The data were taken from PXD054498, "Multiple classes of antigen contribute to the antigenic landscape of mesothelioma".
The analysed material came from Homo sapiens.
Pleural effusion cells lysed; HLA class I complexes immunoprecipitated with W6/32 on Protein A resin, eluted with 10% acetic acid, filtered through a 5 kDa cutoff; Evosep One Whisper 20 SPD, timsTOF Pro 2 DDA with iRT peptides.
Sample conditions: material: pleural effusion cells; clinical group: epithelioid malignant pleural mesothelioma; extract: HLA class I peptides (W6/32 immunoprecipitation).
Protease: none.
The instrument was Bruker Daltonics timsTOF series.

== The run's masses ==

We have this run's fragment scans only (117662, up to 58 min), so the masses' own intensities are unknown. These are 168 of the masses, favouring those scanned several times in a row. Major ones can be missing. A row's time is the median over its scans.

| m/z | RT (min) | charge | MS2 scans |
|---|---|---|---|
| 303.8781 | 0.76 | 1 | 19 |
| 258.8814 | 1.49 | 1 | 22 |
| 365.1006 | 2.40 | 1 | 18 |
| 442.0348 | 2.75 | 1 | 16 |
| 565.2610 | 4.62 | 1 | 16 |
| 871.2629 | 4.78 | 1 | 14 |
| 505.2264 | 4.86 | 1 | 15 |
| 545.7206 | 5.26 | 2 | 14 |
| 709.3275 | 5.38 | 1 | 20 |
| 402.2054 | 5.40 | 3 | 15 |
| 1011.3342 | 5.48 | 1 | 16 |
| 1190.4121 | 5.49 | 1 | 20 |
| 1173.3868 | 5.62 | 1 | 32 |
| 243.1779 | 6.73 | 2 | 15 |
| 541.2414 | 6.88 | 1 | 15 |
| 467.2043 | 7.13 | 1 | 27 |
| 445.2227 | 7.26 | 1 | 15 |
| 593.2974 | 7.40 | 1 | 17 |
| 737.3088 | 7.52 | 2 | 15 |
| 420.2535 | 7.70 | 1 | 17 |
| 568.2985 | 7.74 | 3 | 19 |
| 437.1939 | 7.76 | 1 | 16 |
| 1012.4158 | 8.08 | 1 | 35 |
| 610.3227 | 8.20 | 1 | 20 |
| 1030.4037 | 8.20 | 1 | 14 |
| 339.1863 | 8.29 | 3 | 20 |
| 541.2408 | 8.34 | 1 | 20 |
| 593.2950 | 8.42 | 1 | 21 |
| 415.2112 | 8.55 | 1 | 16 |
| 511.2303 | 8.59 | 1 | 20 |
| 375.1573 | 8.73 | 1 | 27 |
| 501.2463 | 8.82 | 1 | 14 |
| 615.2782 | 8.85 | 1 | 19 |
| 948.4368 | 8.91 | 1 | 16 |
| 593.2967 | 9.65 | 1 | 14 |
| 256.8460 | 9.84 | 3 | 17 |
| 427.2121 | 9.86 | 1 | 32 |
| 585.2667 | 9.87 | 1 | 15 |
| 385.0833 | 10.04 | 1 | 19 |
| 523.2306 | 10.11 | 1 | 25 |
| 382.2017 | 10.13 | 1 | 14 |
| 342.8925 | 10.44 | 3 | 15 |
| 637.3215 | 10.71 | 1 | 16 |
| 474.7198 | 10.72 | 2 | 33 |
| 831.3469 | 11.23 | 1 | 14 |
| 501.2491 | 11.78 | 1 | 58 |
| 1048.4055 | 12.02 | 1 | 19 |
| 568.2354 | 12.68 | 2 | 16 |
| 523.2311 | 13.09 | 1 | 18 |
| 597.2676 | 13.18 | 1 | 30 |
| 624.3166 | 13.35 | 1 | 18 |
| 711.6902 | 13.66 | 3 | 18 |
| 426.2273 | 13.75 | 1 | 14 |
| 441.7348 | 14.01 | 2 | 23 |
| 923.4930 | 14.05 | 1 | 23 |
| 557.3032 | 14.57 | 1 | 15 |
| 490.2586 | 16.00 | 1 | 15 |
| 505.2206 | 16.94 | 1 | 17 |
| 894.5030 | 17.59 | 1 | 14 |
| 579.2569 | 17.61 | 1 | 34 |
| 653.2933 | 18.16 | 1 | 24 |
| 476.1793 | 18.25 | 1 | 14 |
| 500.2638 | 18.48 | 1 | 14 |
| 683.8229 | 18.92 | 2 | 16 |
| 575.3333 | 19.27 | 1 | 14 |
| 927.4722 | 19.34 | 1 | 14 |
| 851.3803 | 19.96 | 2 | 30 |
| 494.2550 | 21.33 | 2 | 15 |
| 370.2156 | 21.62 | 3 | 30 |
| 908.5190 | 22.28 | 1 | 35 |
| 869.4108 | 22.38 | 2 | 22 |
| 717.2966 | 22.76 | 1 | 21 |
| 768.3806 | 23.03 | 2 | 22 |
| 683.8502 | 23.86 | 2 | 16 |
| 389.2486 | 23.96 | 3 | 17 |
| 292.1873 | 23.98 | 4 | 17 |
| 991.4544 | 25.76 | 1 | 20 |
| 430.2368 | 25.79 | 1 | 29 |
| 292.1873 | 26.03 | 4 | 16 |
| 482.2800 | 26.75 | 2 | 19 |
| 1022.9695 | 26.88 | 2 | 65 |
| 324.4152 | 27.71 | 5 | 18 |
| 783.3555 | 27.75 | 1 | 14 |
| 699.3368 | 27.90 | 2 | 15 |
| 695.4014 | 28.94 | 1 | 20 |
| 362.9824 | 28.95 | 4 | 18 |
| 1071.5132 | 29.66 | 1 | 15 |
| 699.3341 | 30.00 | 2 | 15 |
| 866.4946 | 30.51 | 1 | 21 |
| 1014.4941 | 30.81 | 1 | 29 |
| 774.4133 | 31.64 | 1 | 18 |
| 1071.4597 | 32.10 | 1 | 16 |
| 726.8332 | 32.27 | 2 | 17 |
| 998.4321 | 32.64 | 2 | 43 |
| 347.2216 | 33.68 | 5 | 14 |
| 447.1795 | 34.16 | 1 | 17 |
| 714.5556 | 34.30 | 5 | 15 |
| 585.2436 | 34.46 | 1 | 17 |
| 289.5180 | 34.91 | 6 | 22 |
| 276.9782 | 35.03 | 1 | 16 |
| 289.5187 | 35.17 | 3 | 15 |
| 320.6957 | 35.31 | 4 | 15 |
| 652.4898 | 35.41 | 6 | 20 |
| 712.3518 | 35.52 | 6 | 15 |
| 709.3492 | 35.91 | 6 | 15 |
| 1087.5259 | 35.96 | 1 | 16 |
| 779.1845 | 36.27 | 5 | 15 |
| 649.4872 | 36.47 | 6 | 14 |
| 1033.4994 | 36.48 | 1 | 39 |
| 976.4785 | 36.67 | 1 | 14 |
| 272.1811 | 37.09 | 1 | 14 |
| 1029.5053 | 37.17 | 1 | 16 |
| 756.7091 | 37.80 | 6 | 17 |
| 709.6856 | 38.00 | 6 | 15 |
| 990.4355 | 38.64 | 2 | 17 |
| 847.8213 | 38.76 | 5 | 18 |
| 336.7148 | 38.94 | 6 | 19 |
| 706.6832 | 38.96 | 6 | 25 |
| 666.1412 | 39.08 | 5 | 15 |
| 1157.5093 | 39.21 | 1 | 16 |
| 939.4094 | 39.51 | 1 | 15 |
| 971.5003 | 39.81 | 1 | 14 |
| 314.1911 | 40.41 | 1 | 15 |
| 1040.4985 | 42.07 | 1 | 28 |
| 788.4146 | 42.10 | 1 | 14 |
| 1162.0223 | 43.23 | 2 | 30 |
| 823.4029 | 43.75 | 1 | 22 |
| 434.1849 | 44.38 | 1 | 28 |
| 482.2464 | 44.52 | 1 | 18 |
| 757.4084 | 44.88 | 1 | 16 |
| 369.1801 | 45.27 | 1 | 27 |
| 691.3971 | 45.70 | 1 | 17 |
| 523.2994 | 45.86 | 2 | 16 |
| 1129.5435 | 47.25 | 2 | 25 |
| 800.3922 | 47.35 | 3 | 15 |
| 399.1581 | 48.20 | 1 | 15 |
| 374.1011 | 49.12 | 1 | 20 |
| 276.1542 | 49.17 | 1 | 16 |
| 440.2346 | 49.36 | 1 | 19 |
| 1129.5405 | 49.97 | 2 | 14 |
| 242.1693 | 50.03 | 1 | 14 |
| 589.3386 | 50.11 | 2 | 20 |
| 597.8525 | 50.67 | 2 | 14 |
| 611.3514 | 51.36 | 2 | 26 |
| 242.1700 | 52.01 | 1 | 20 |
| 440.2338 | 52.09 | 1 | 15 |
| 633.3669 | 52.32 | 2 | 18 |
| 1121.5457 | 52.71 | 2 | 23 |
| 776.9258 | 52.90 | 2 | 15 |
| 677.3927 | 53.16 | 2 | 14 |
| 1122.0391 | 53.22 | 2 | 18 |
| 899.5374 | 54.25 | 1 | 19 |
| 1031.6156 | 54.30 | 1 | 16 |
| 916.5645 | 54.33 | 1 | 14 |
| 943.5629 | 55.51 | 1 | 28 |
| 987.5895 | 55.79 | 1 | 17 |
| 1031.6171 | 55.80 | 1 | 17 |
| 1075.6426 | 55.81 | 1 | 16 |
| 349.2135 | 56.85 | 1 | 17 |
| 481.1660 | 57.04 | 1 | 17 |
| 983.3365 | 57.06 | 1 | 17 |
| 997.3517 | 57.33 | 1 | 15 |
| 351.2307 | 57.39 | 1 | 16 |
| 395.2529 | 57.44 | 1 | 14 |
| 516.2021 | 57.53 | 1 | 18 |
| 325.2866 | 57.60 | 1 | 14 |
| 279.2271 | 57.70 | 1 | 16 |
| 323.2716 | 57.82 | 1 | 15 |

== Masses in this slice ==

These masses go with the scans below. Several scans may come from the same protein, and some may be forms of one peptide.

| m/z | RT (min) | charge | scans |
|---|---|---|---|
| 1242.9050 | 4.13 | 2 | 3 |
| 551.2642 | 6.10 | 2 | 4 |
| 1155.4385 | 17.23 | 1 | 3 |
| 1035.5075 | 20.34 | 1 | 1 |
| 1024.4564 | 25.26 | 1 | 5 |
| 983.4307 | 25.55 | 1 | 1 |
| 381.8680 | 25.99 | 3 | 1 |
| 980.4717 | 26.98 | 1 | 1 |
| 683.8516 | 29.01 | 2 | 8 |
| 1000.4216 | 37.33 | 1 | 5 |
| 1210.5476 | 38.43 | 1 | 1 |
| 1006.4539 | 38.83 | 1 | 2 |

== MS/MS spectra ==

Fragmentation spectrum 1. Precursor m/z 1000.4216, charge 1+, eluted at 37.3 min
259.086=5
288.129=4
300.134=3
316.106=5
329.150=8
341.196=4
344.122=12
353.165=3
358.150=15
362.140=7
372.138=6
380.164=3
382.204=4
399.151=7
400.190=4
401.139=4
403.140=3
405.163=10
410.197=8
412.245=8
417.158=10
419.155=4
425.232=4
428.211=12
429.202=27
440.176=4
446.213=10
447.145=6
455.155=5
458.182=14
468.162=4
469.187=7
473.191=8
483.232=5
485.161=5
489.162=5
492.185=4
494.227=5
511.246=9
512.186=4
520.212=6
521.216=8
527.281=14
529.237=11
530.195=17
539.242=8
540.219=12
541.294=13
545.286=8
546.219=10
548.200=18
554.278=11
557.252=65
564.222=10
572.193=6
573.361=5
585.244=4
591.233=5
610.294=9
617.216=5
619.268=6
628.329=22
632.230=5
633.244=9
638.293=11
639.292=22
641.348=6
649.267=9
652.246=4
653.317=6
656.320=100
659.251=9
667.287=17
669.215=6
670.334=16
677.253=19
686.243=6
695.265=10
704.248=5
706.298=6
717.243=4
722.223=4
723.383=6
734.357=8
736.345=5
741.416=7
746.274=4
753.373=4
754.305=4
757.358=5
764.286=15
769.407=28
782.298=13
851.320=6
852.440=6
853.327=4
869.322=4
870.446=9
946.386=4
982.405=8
Peptide: GEEMTFSSL
Conf.: very high, 99%
From: CDK5 regulatory subunit-associated protein 2 (CDK5RAP2, Q96SN8)
Fragment assignments:
- b3, 316.106
- a4, 419.155
- b4, 447.145
- b5-H2O, 530.195
- b5, 548.200
- y5, 554.278
- b6-H2O, 677.253
- b6, 695.265
- a7, 754.305
- b7-H2O, 764.286
- b7, 782.298
- b8-H2O, 851.320
- b8, 869.322
- p-H2O, 982.405

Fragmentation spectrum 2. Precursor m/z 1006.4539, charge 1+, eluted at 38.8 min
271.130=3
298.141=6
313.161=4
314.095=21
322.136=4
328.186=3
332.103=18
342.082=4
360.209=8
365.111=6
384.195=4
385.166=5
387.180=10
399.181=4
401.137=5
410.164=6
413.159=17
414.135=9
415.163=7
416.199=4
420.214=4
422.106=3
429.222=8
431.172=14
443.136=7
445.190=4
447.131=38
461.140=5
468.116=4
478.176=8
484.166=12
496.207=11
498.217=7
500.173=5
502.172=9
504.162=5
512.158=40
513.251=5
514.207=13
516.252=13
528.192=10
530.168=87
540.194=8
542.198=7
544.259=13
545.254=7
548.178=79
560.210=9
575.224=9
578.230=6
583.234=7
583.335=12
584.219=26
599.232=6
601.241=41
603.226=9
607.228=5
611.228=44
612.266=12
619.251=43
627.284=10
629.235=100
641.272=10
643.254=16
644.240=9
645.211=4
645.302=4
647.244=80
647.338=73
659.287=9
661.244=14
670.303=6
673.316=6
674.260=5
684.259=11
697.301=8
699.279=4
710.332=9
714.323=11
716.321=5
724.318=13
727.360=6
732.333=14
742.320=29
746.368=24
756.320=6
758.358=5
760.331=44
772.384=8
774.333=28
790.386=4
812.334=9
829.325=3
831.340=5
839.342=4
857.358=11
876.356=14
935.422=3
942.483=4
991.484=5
Peptide: SEDDTVLDL
Conf.: very high, 99%
From: Ubiquitin-like domain-containing CTD phosphatase 1 (UBLCP1, Q8WVY7)
Fragment assignments:
- int VLD, 328.186
- b3, 332.103
- y3, 360.209
- int DDTV, 431.172
- b4, 447.131
- int EDDT, 461.140
- b5-H2O, 530.168
- b5, 548.178
- a6, 619.251
- b6-H2O, 629.235
- b6, 647.244
- a7, 732.333
- b7-H2O, 742.320
- b7, 760.331

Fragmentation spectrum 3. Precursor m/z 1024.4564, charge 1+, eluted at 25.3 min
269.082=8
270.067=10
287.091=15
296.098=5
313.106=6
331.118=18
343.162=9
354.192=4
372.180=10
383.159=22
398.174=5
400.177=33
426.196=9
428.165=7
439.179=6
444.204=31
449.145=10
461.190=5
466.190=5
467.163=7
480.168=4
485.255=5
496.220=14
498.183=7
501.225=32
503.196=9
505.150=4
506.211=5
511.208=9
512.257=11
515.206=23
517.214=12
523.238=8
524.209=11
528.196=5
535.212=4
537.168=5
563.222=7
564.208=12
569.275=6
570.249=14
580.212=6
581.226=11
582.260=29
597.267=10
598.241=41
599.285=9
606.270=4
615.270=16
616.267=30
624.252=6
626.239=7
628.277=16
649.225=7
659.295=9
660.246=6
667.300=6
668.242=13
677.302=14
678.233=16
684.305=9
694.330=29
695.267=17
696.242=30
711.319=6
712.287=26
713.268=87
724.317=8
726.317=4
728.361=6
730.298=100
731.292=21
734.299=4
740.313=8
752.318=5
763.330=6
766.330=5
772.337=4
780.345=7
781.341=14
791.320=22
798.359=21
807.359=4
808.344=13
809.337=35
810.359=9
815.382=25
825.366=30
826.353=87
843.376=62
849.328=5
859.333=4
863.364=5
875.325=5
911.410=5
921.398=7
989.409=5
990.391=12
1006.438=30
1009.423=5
Peptide: NTDLGNDLY
Conf.: very high, 99%
From: RNA polymerase-associated protein LEO1 (LEO1, Q8WVC0)
Fragment assignments:
- int GND, 287.091
- b3, 331.118
- int NDL, 343.162
- int DLGN, 400.177
- b4-H2O, 426.196
- b4, 444.204
- b5, 501.225
- y4-H2O, 506.211
- y5-H2O, 563.222
- y5-NH3, 564.208
- b6-H2O, 597.267
- b6-NH3, 598.241
- b6, 615.270
- y6-NH3, 677.302
- y6, 694.330
- b7-H2O, 712.287
- b7-NH3, 713.268
- b7, 730.298
- b7 13C, 731.292
- y7, 809.337
- a8, 815.382
- b8-H2O, 825.366
- b8-NH3, 826.353
- b8, 843.376
- p-H2O, 1006.438

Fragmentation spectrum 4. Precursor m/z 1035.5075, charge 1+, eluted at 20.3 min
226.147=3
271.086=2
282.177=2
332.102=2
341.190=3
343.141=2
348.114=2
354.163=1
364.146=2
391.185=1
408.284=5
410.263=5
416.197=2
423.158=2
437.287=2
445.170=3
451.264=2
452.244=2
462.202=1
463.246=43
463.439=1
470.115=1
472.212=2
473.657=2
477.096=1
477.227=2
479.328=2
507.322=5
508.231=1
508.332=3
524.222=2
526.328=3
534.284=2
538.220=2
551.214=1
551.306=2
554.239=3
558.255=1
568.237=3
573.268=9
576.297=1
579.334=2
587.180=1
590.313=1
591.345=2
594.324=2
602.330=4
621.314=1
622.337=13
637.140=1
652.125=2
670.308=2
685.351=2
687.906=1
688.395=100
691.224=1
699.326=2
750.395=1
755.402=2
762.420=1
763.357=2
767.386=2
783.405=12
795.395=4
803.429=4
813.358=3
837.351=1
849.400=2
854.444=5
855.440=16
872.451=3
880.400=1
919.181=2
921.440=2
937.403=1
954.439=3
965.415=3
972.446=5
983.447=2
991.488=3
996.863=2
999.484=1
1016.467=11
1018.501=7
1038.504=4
Peptide: TMDPKPLAY
Conf.: very high, 99%
From: Lysosomal cholesterol signaling protein (GPR155, Q7Z3F1)
Fragment assignments:
- int PLA, 282.177
- b3, 348.114
- b4, 445.170
- y4, 463.246
- int MDPK, 472.212
- int PKPLA, 507.322
- int PKPLA 13C, 508.332
- b5, 573.268
- y5, 591.345
- b6, 670.308
- y6, 688.395
- a7, 755.402
- b7, 783.405
- y7, 803.429
- b8, 854.444
- p-NH3, 1018.501

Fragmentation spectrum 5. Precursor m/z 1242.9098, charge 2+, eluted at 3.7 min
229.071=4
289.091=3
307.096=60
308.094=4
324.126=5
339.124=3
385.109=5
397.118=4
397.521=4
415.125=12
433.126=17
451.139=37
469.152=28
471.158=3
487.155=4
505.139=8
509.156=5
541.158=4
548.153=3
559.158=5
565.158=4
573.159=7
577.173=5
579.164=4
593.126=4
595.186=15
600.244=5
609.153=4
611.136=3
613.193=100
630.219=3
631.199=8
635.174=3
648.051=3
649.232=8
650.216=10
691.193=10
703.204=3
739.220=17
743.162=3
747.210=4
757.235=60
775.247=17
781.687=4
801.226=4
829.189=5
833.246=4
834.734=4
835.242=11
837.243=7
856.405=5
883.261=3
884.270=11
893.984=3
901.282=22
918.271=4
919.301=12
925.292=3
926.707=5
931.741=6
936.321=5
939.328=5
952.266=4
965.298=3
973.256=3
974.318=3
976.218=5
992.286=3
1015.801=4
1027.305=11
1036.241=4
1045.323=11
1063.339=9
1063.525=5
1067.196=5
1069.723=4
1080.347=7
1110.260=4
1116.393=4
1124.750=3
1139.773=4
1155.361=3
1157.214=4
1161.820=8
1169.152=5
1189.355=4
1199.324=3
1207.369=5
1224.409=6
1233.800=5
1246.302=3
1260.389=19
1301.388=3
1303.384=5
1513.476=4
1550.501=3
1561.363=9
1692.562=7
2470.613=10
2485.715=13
Peptide: unassigned

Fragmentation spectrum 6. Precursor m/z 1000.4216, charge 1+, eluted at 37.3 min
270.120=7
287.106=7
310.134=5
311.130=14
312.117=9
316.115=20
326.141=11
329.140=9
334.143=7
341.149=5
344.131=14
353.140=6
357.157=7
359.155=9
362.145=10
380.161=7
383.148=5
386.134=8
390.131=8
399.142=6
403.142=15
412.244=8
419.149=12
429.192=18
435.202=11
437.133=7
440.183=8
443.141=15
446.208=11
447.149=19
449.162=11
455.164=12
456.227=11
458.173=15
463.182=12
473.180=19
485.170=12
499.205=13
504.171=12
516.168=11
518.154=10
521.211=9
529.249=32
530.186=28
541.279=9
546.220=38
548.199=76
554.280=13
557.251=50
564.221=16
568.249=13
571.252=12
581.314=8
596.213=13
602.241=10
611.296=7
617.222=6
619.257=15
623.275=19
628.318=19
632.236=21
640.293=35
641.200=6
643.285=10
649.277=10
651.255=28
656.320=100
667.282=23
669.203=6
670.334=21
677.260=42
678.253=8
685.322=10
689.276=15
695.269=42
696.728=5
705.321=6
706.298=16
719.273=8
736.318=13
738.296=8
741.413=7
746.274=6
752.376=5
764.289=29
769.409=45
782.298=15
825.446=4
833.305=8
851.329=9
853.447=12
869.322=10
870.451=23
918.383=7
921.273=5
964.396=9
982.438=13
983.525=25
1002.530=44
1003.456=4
Same precursor as scan 1 and at about the same time. Recurring here: scan 1's b3, b4, b5, b6, b7, b8 and y5.
Peptide: GEEMTFSSL
Conf.: very high, 99%
From: CDK5 regulatory subunit-associated protein 2 (CDK5RAP2, Q96SN8)
Fragment assignments:
- b3, 316.115
- int MTF, 380.161
- int EEM, 390.131
- b4, 447.149
- b5-H2O, 530.186
- b5, 548.199
- y5, 554.280
- a6, 667.282
- b6-H2O, 677.260
- b6-H2O 13C, 678.253
- y6, 685.322
- b6, 695.269
- b7-H2O, 764.289
- b7, 782.298
- b8-H2O, 851.329
- b8, 869.322

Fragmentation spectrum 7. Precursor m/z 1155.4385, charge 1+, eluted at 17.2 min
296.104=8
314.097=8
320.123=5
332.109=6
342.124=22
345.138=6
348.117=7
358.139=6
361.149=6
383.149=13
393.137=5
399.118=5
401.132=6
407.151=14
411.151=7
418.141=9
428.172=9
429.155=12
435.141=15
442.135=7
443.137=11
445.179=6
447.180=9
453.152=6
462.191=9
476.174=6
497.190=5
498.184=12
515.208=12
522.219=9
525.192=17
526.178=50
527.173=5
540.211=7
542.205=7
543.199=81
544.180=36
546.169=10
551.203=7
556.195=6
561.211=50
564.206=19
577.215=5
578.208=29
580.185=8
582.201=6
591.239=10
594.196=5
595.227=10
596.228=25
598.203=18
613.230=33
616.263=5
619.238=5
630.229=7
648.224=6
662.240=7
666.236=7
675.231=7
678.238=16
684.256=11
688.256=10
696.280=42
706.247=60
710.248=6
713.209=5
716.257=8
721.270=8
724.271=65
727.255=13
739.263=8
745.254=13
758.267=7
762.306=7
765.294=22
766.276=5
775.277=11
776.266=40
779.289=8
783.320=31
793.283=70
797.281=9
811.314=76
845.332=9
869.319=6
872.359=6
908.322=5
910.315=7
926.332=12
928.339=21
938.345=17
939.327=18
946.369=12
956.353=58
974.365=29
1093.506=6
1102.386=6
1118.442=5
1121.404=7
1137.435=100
Peptide: QTESDYSYY
Conf.: very high, 99%
From: UDP-glucose:glycoprotein glucosyltransferase 2 (UGGT2, Q9NYU1)
Fragment assignments:
- int ESD-H2O, 314.097
- int ESD, 332.109
- y2, 345.138
- b4-H2O, 428.172
- b4-NH3, 429.155
- int SDYS, 453.152
- b5-H2O, 543.199
- b5-NH3, 544.180
- b5, 561.211
- y4-H2O, 577.215
- y4, 595.227
- a6, 696.280
- b6-H2O, 706.247
- y5, 710.248
- b6, 724.271
- y6-H2O, 779.289
- b7-H2O, 793.283
- y6, 797.281
- b7, 811.314
- y7-H2O, 908.322
- y7, 926.332
- a8, 946.369
- b8-H2O, 956.353
- b8, 974.365
- p-H2O, 1137.435

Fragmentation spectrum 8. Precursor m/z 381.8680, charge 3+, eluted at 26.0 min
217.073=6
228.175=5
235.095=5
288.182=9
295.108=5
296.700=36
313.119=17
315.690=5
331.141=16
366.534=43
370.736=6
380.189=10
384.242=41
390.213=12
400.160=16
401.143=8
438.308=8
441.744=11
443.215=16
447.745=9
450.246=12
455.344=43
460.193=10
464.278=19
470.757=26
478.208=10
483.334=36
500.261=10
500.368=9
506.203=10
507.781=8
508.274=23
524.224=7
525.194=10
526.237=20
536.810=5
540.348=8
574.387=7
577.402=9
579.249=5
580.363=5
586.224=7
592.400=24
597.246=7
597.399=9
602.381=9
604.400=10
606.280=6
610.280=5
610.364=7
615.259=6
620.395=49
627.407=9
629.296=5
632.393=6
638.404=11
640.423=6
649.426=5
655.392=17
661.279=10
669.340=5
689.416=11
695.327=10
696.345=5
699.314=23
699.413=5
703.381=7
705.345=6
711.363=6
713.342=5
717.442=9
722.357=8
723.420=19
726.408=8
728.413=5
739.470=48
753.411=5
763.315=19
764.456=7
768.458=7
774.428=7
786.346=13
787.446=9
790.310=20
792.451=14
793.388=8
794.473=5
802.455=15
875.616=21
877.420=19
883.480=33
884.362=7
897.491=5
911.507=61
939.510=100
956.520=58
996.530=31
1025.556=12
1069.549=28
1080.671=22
Peptide: RVKVHFDGW
Conf.: very high, 98%
From: Lethal(3)malignant brain tumor-like protein 3 (L3MBTL3, Q96JM7) (or a close relative)
Fragment assignments:
- a2, 228.175
- y5²⁺, 331.141
- b6²⁺, 384.242
- b7²⁺, 441.744
- a4, 455.344
- b4, 483.334
- y4-H2O, 506.203
- y4, 524.224
- a5, 592.400
- b5-H2O, 602.381
- b5, 620.395
- y5, 661.279
- a8, 911.507
- b8, 939.510

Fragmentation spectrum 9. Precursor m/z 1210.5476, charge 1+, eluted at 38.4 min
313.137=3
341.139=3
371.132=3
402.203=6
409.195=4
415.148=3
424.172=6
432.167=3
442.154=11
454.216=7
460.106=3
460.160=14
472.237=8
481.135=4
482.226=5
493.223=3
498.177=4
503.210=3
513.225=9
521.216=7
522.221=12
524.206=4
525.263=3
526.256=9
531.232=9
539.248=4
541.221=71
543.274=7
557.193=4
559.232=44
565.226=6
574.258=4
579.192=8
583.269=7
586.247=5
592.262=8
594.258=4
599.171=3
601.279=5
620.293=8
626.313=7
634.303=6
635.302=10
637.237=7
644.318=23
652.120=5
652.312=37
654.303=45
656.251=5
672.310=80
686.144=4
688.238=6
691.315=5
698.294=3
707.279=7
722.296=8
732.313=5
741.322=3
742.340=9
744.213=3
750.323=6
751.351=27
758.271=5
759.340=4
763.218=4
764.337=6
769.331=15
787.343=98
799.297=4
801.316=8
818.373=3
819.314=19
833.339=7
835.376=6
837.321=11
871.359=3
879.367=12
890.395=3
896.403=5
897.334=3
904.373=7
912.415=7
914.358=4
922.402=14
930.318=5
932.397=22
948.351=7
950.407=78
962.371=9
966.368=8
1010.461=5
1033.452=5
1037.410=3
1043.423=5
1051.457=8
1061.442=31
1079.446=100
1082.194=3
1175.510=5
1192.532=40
Peptide: AEDGSVIDYEL
Conf.: very high, 99%
From: Annexin A2 (ANXA2, P07355) (or a close relative)
Fragment assignments:
- a5, 432.167
- b5-H2O, 442.154
- b5, 460.160
- y4-H2O, 521.216
- a6, 531.232
- b6-H2O, 541.221
- b6, 559.232
- y5-H2O, 634.303
- a7, 644.318
- y5, 652.312
- b7-H2O, 654.303
- b7, 672.310
- a8, 759.340
- b8-H2O, 769.331
- b8, 787.343
- a9, 922.402
- b9-H2O, 932.397
- b9, 950.407
- y9, 1010.461
- a10, 1051.457
- b10-H2O, 1061.442
- b10, 1079.446
- p-H2O, 1192.532

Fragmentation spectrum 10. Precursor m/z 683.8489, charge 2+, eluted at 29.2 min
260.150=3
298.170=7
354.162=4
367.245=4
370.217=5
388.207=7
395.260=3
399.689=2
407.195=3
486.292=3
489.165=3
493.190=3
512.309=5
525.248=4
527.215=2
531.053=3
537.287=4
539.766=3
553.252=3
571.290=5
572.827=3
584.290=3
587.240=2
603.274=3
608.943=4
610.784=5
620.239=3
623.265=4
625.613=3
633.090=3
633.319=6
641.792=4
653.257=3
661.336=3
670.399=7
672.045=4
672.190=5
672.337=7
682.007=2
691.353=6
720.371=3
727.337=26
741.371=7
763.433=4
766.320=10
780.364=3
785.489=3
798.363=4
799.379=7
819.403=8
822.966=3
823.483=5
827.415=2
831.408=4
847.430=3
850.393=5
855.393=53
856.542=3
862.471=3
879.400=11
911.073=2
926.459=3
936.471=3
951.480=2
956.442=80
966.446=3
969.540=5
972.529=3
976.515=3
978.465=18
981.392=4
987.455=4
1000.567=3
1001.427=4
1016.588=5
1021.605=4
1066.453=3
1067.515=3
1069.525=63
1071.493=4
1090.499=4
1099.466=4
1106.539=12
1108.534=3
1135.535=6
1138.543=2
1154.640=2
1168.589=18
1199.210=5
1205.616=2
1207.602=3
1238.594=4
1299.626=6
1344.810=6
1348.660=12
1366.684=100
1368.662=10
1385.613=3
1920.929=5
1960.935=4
Peptide: no reliable match

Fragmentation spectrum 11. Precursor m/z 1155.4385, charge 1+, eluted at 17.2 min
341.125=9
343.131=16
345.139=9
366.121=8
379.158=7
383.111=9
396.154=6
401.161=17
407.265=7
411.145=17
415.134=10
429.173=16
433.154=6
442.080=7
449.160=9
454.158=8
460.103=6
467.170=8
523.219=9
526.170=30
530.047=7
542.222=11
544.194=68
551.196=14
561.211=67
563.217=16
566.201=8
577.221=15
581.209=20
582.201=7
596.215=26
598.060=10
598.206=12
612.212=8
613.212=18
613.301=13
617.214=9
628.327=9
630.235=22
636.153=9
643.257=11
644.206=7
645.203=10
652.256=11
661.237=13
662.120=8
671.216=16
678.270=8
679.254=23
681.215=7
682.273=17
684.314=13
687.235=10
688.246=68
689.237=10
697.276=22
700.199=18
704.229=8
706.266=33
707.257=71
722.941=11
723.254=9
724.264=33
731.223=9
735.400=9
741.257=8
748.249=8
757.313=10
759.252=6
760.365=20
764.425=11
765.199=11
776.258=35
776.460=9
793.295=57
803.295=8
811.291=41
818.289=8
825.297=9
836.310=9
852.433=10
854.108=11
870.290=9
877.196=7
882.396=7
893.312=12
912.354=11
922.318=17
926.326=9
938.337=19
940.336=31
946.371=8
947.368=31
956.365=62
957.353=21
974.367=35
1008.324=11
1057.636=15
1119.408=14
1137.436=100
Same precursor as scan 7 and at about the same time. Shared peaks include scan 7's b5, b6, b8, y2 and y7.
Peptide: QTESDYSYY
Conf.: very high, 99%
From: UDP-glucose:glycoprotein glucosyltransferase 2 (UGGT2, Q9NYU1)
Fragment assignments:
- y2, 345.139
- int SDY, 366.121
- int TESD, 433.154
- b5-NH3, 544.194
- b5, 561.211
- y4-H2O, 577.221
- b6-H2O, 706.266
- b6-NH3, 707.257
- b6, 724.264
- b7-H2O, 793.295
- b7, 811.291
- y7, 926.326
- a8, 946.371
- b8-H2O, 956.365
- b8-NH3, 957.353
- b8, 974.367
- p-H2O, 1137.436

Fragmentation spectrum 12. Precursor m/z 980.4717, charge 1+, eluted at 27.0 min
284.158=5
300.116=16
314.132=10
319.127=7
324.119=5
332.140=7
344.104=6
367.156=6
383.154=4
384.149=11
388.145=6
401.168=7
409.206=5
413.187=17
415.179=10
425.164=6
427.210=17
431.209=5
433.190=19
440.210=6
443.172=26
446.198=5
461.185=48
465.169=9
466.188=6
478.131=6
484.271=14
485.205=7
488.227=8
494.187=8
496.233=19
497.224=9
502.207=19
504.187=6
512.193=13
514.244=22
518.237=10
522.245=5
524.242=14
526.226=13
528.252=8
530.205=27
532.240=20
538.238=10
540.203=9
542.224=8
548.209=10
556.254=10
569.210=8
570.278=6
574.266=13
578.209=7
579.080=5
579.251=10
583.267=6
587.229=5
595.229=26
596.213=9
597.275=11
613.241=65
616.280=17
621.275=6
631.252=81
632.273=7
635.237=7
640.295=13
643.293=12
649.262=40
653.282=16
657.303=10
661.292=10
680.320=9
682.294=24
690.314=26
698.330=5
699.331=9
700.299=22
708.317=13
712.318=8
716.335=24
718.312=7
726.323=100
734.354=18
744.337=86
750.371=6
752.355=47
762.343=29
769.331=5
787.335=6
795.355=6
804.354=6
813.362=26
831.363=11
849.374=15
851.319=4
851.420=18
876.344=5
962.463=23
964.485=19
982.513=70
Peptide: TETESTLSL
Conf.: very high, 99%
From: 3-hydroxy-3-methylglutaryl-coenzyme A reductase (HMGCR, P04035)
Fragment assignments:
- b3, 332.140
- int ESTL, 431.209
- a4, 433.190
- b4-H2O, 443.172
- b4, 461.185
- b5-H2O, 530.205
- b5, 548.209
- a6, 621.275
- b6-H2O, 631.252
- b6, 649.262
- a7, 734.354
- b7-H2O, 744.337
- y7, 750.371
- b7, 762.343
- b8-H2O, 831.363
- b8, 849.374
- p-H2O, 962.463

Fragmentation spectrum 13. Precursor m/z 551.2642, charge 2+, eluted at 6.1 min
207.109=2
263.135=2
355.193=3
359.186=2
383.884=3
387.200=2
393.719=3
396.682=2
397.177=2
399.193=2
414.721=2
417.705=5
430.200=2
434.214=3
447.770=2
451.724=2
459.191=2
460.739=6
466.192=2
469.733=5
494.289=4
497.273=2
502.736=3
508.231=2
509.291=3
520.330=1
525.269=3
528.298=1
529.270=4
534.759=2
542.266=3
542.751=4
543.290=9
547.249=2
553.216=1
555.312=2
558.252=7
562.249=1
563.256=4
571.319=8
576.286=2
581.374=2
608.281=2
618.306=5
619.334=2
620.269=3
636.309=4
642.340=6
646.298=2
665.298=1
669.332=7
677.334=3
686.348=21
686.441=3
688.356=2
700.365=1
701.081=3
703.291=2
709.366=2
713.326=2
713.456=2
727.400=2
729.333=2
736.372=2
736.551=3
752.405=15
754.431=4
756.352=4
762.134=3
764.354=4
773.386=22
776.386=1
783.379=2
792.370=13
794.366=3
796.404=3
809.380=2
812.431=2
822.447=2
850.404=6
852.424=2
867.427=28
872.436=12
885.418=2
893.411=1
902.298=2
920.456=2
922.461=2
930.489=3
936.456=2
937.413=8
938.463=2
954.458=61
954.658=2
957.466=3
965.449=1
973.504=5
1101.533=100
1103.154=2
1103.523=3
Peptide: FSDGRTQKY
Conf.: high, 90%
From: BCLAF1 and THRAP3 family member 3 (BCLAF3, A2AJT9)
Fragment assignments:
- a2, 207.109
- b7²⁺, 396.682
- int DGRT, 430.200
- y7²⁺, 434.214
- b8-H2O²⁺, 451.724
- b8²⁺, 460.739
- p-H2O²⁺, 542.266
- p-NH3²⁺, 542.751
- b5, 563.256
- b6-H2O, 646.298
- y6, 752.405
- b7, 792.370
- y7-NH3, 850.404
- y7, 867.427
- b8, 920.456
- y8-H2O, 936.456
- y8, 954.458
- p, 1101.533

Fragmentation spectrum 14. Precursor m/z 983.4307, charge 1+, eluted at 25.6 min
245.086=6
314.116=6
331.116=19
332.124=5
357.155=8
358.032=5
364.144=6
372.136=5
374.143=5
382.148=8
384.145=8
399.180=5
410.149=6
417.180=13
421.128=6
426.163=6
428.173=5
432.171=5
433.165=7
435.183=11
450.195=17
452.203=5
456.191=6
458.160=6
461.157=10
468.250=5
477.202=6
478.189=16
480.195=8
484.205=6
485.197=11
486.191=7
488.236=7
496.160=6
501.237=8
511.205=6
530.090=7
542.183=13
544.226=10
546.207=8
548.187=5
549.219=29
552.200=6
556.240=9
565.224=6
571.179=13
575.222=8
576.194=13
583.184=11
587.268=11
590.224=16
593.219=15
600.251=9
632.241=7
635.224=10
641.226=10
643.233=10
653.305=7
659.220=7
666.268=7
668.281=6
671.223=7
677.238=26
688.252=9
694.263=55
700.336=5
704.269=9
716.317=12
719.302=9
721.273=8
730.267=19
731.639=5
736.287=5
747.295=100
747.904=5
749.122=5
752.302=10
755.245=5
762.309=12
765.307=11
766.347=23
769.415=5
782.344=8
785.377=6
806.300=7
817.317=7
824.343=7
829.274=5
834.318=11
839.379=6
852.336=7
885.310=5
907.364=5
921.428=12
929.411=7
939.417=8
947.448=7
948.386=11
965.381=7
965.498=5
Peptide: SENFDTASL
Conf.: moderate, 80%
Close rivals: FTNDDTASI, very low, 15%
Another sequence also explains some of the peaks.
From: Rab GTPase-binding effector protein 1 (RABEP1, Q15276), if the peptide is right
Fragment assignments (first sequence):
- b3, 331.116
- b3 13C, 332.124
- int FDT, 364.144
- int FDTA, 435.183
- a4, 450.195
- b4-NH3, 461.157
- b4, 478.189
- y5-H2O, 488.236
- a5, 565.224
- b5-H2O, 575.222
- b5-NH3, 576.194
- b5, 593.219
- y6, 653.305
- a6, 666.268
- b6-NH3, 677.238
- b6, 694.263
- b7-H2O, 747.295
- b7, 765.307
- a8, 824.343
- b8-H2O, 834.318
- b8, 852.336
- p-H2O, 965.381

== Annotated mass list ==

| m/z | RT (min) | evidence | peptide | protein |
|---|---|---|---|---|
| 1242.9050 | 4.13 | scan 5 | not assigned | - |
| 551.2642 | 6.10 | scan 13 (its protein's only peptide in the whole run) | FSDGRTQKY | BCLAF3 (rests on one peptide) |
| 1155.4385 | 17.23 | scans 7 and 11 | QTESDYSYY | UGGT2 |
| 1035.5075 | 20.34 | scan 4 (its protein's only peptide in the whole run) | TMDPKPLAY | GPR155 (rests on one peptide) |
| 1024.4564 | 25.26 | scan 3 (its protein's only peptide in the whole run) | NTDLGNDLY | LEO1 (rests on one peptide) |
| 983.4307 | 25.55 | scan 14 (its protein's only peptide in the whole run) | SENFDTASL (uncertain) | RABEP1, if the peptide is right (rests on one peptide) |
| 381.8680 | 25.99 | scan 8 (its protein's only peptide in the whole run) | RVKVHFDGW | L3MBTL3 (or a close relative) (rests on one peptide) |
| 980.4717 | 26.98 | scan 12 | TETESTLSL | HMGCR |
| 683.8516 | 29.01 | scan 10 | not assigned | - |
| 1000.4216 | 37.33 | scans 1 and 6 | GEEMTFSSL | CDK5RAP2 |
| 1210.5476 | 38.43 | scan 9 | AEDGSVIDYEL | ANXA2 (or a close relative) |
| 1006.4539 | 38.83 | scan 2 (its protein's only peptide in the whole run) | SEDDTVLDL | UBLCP1 (rests on one peptide) |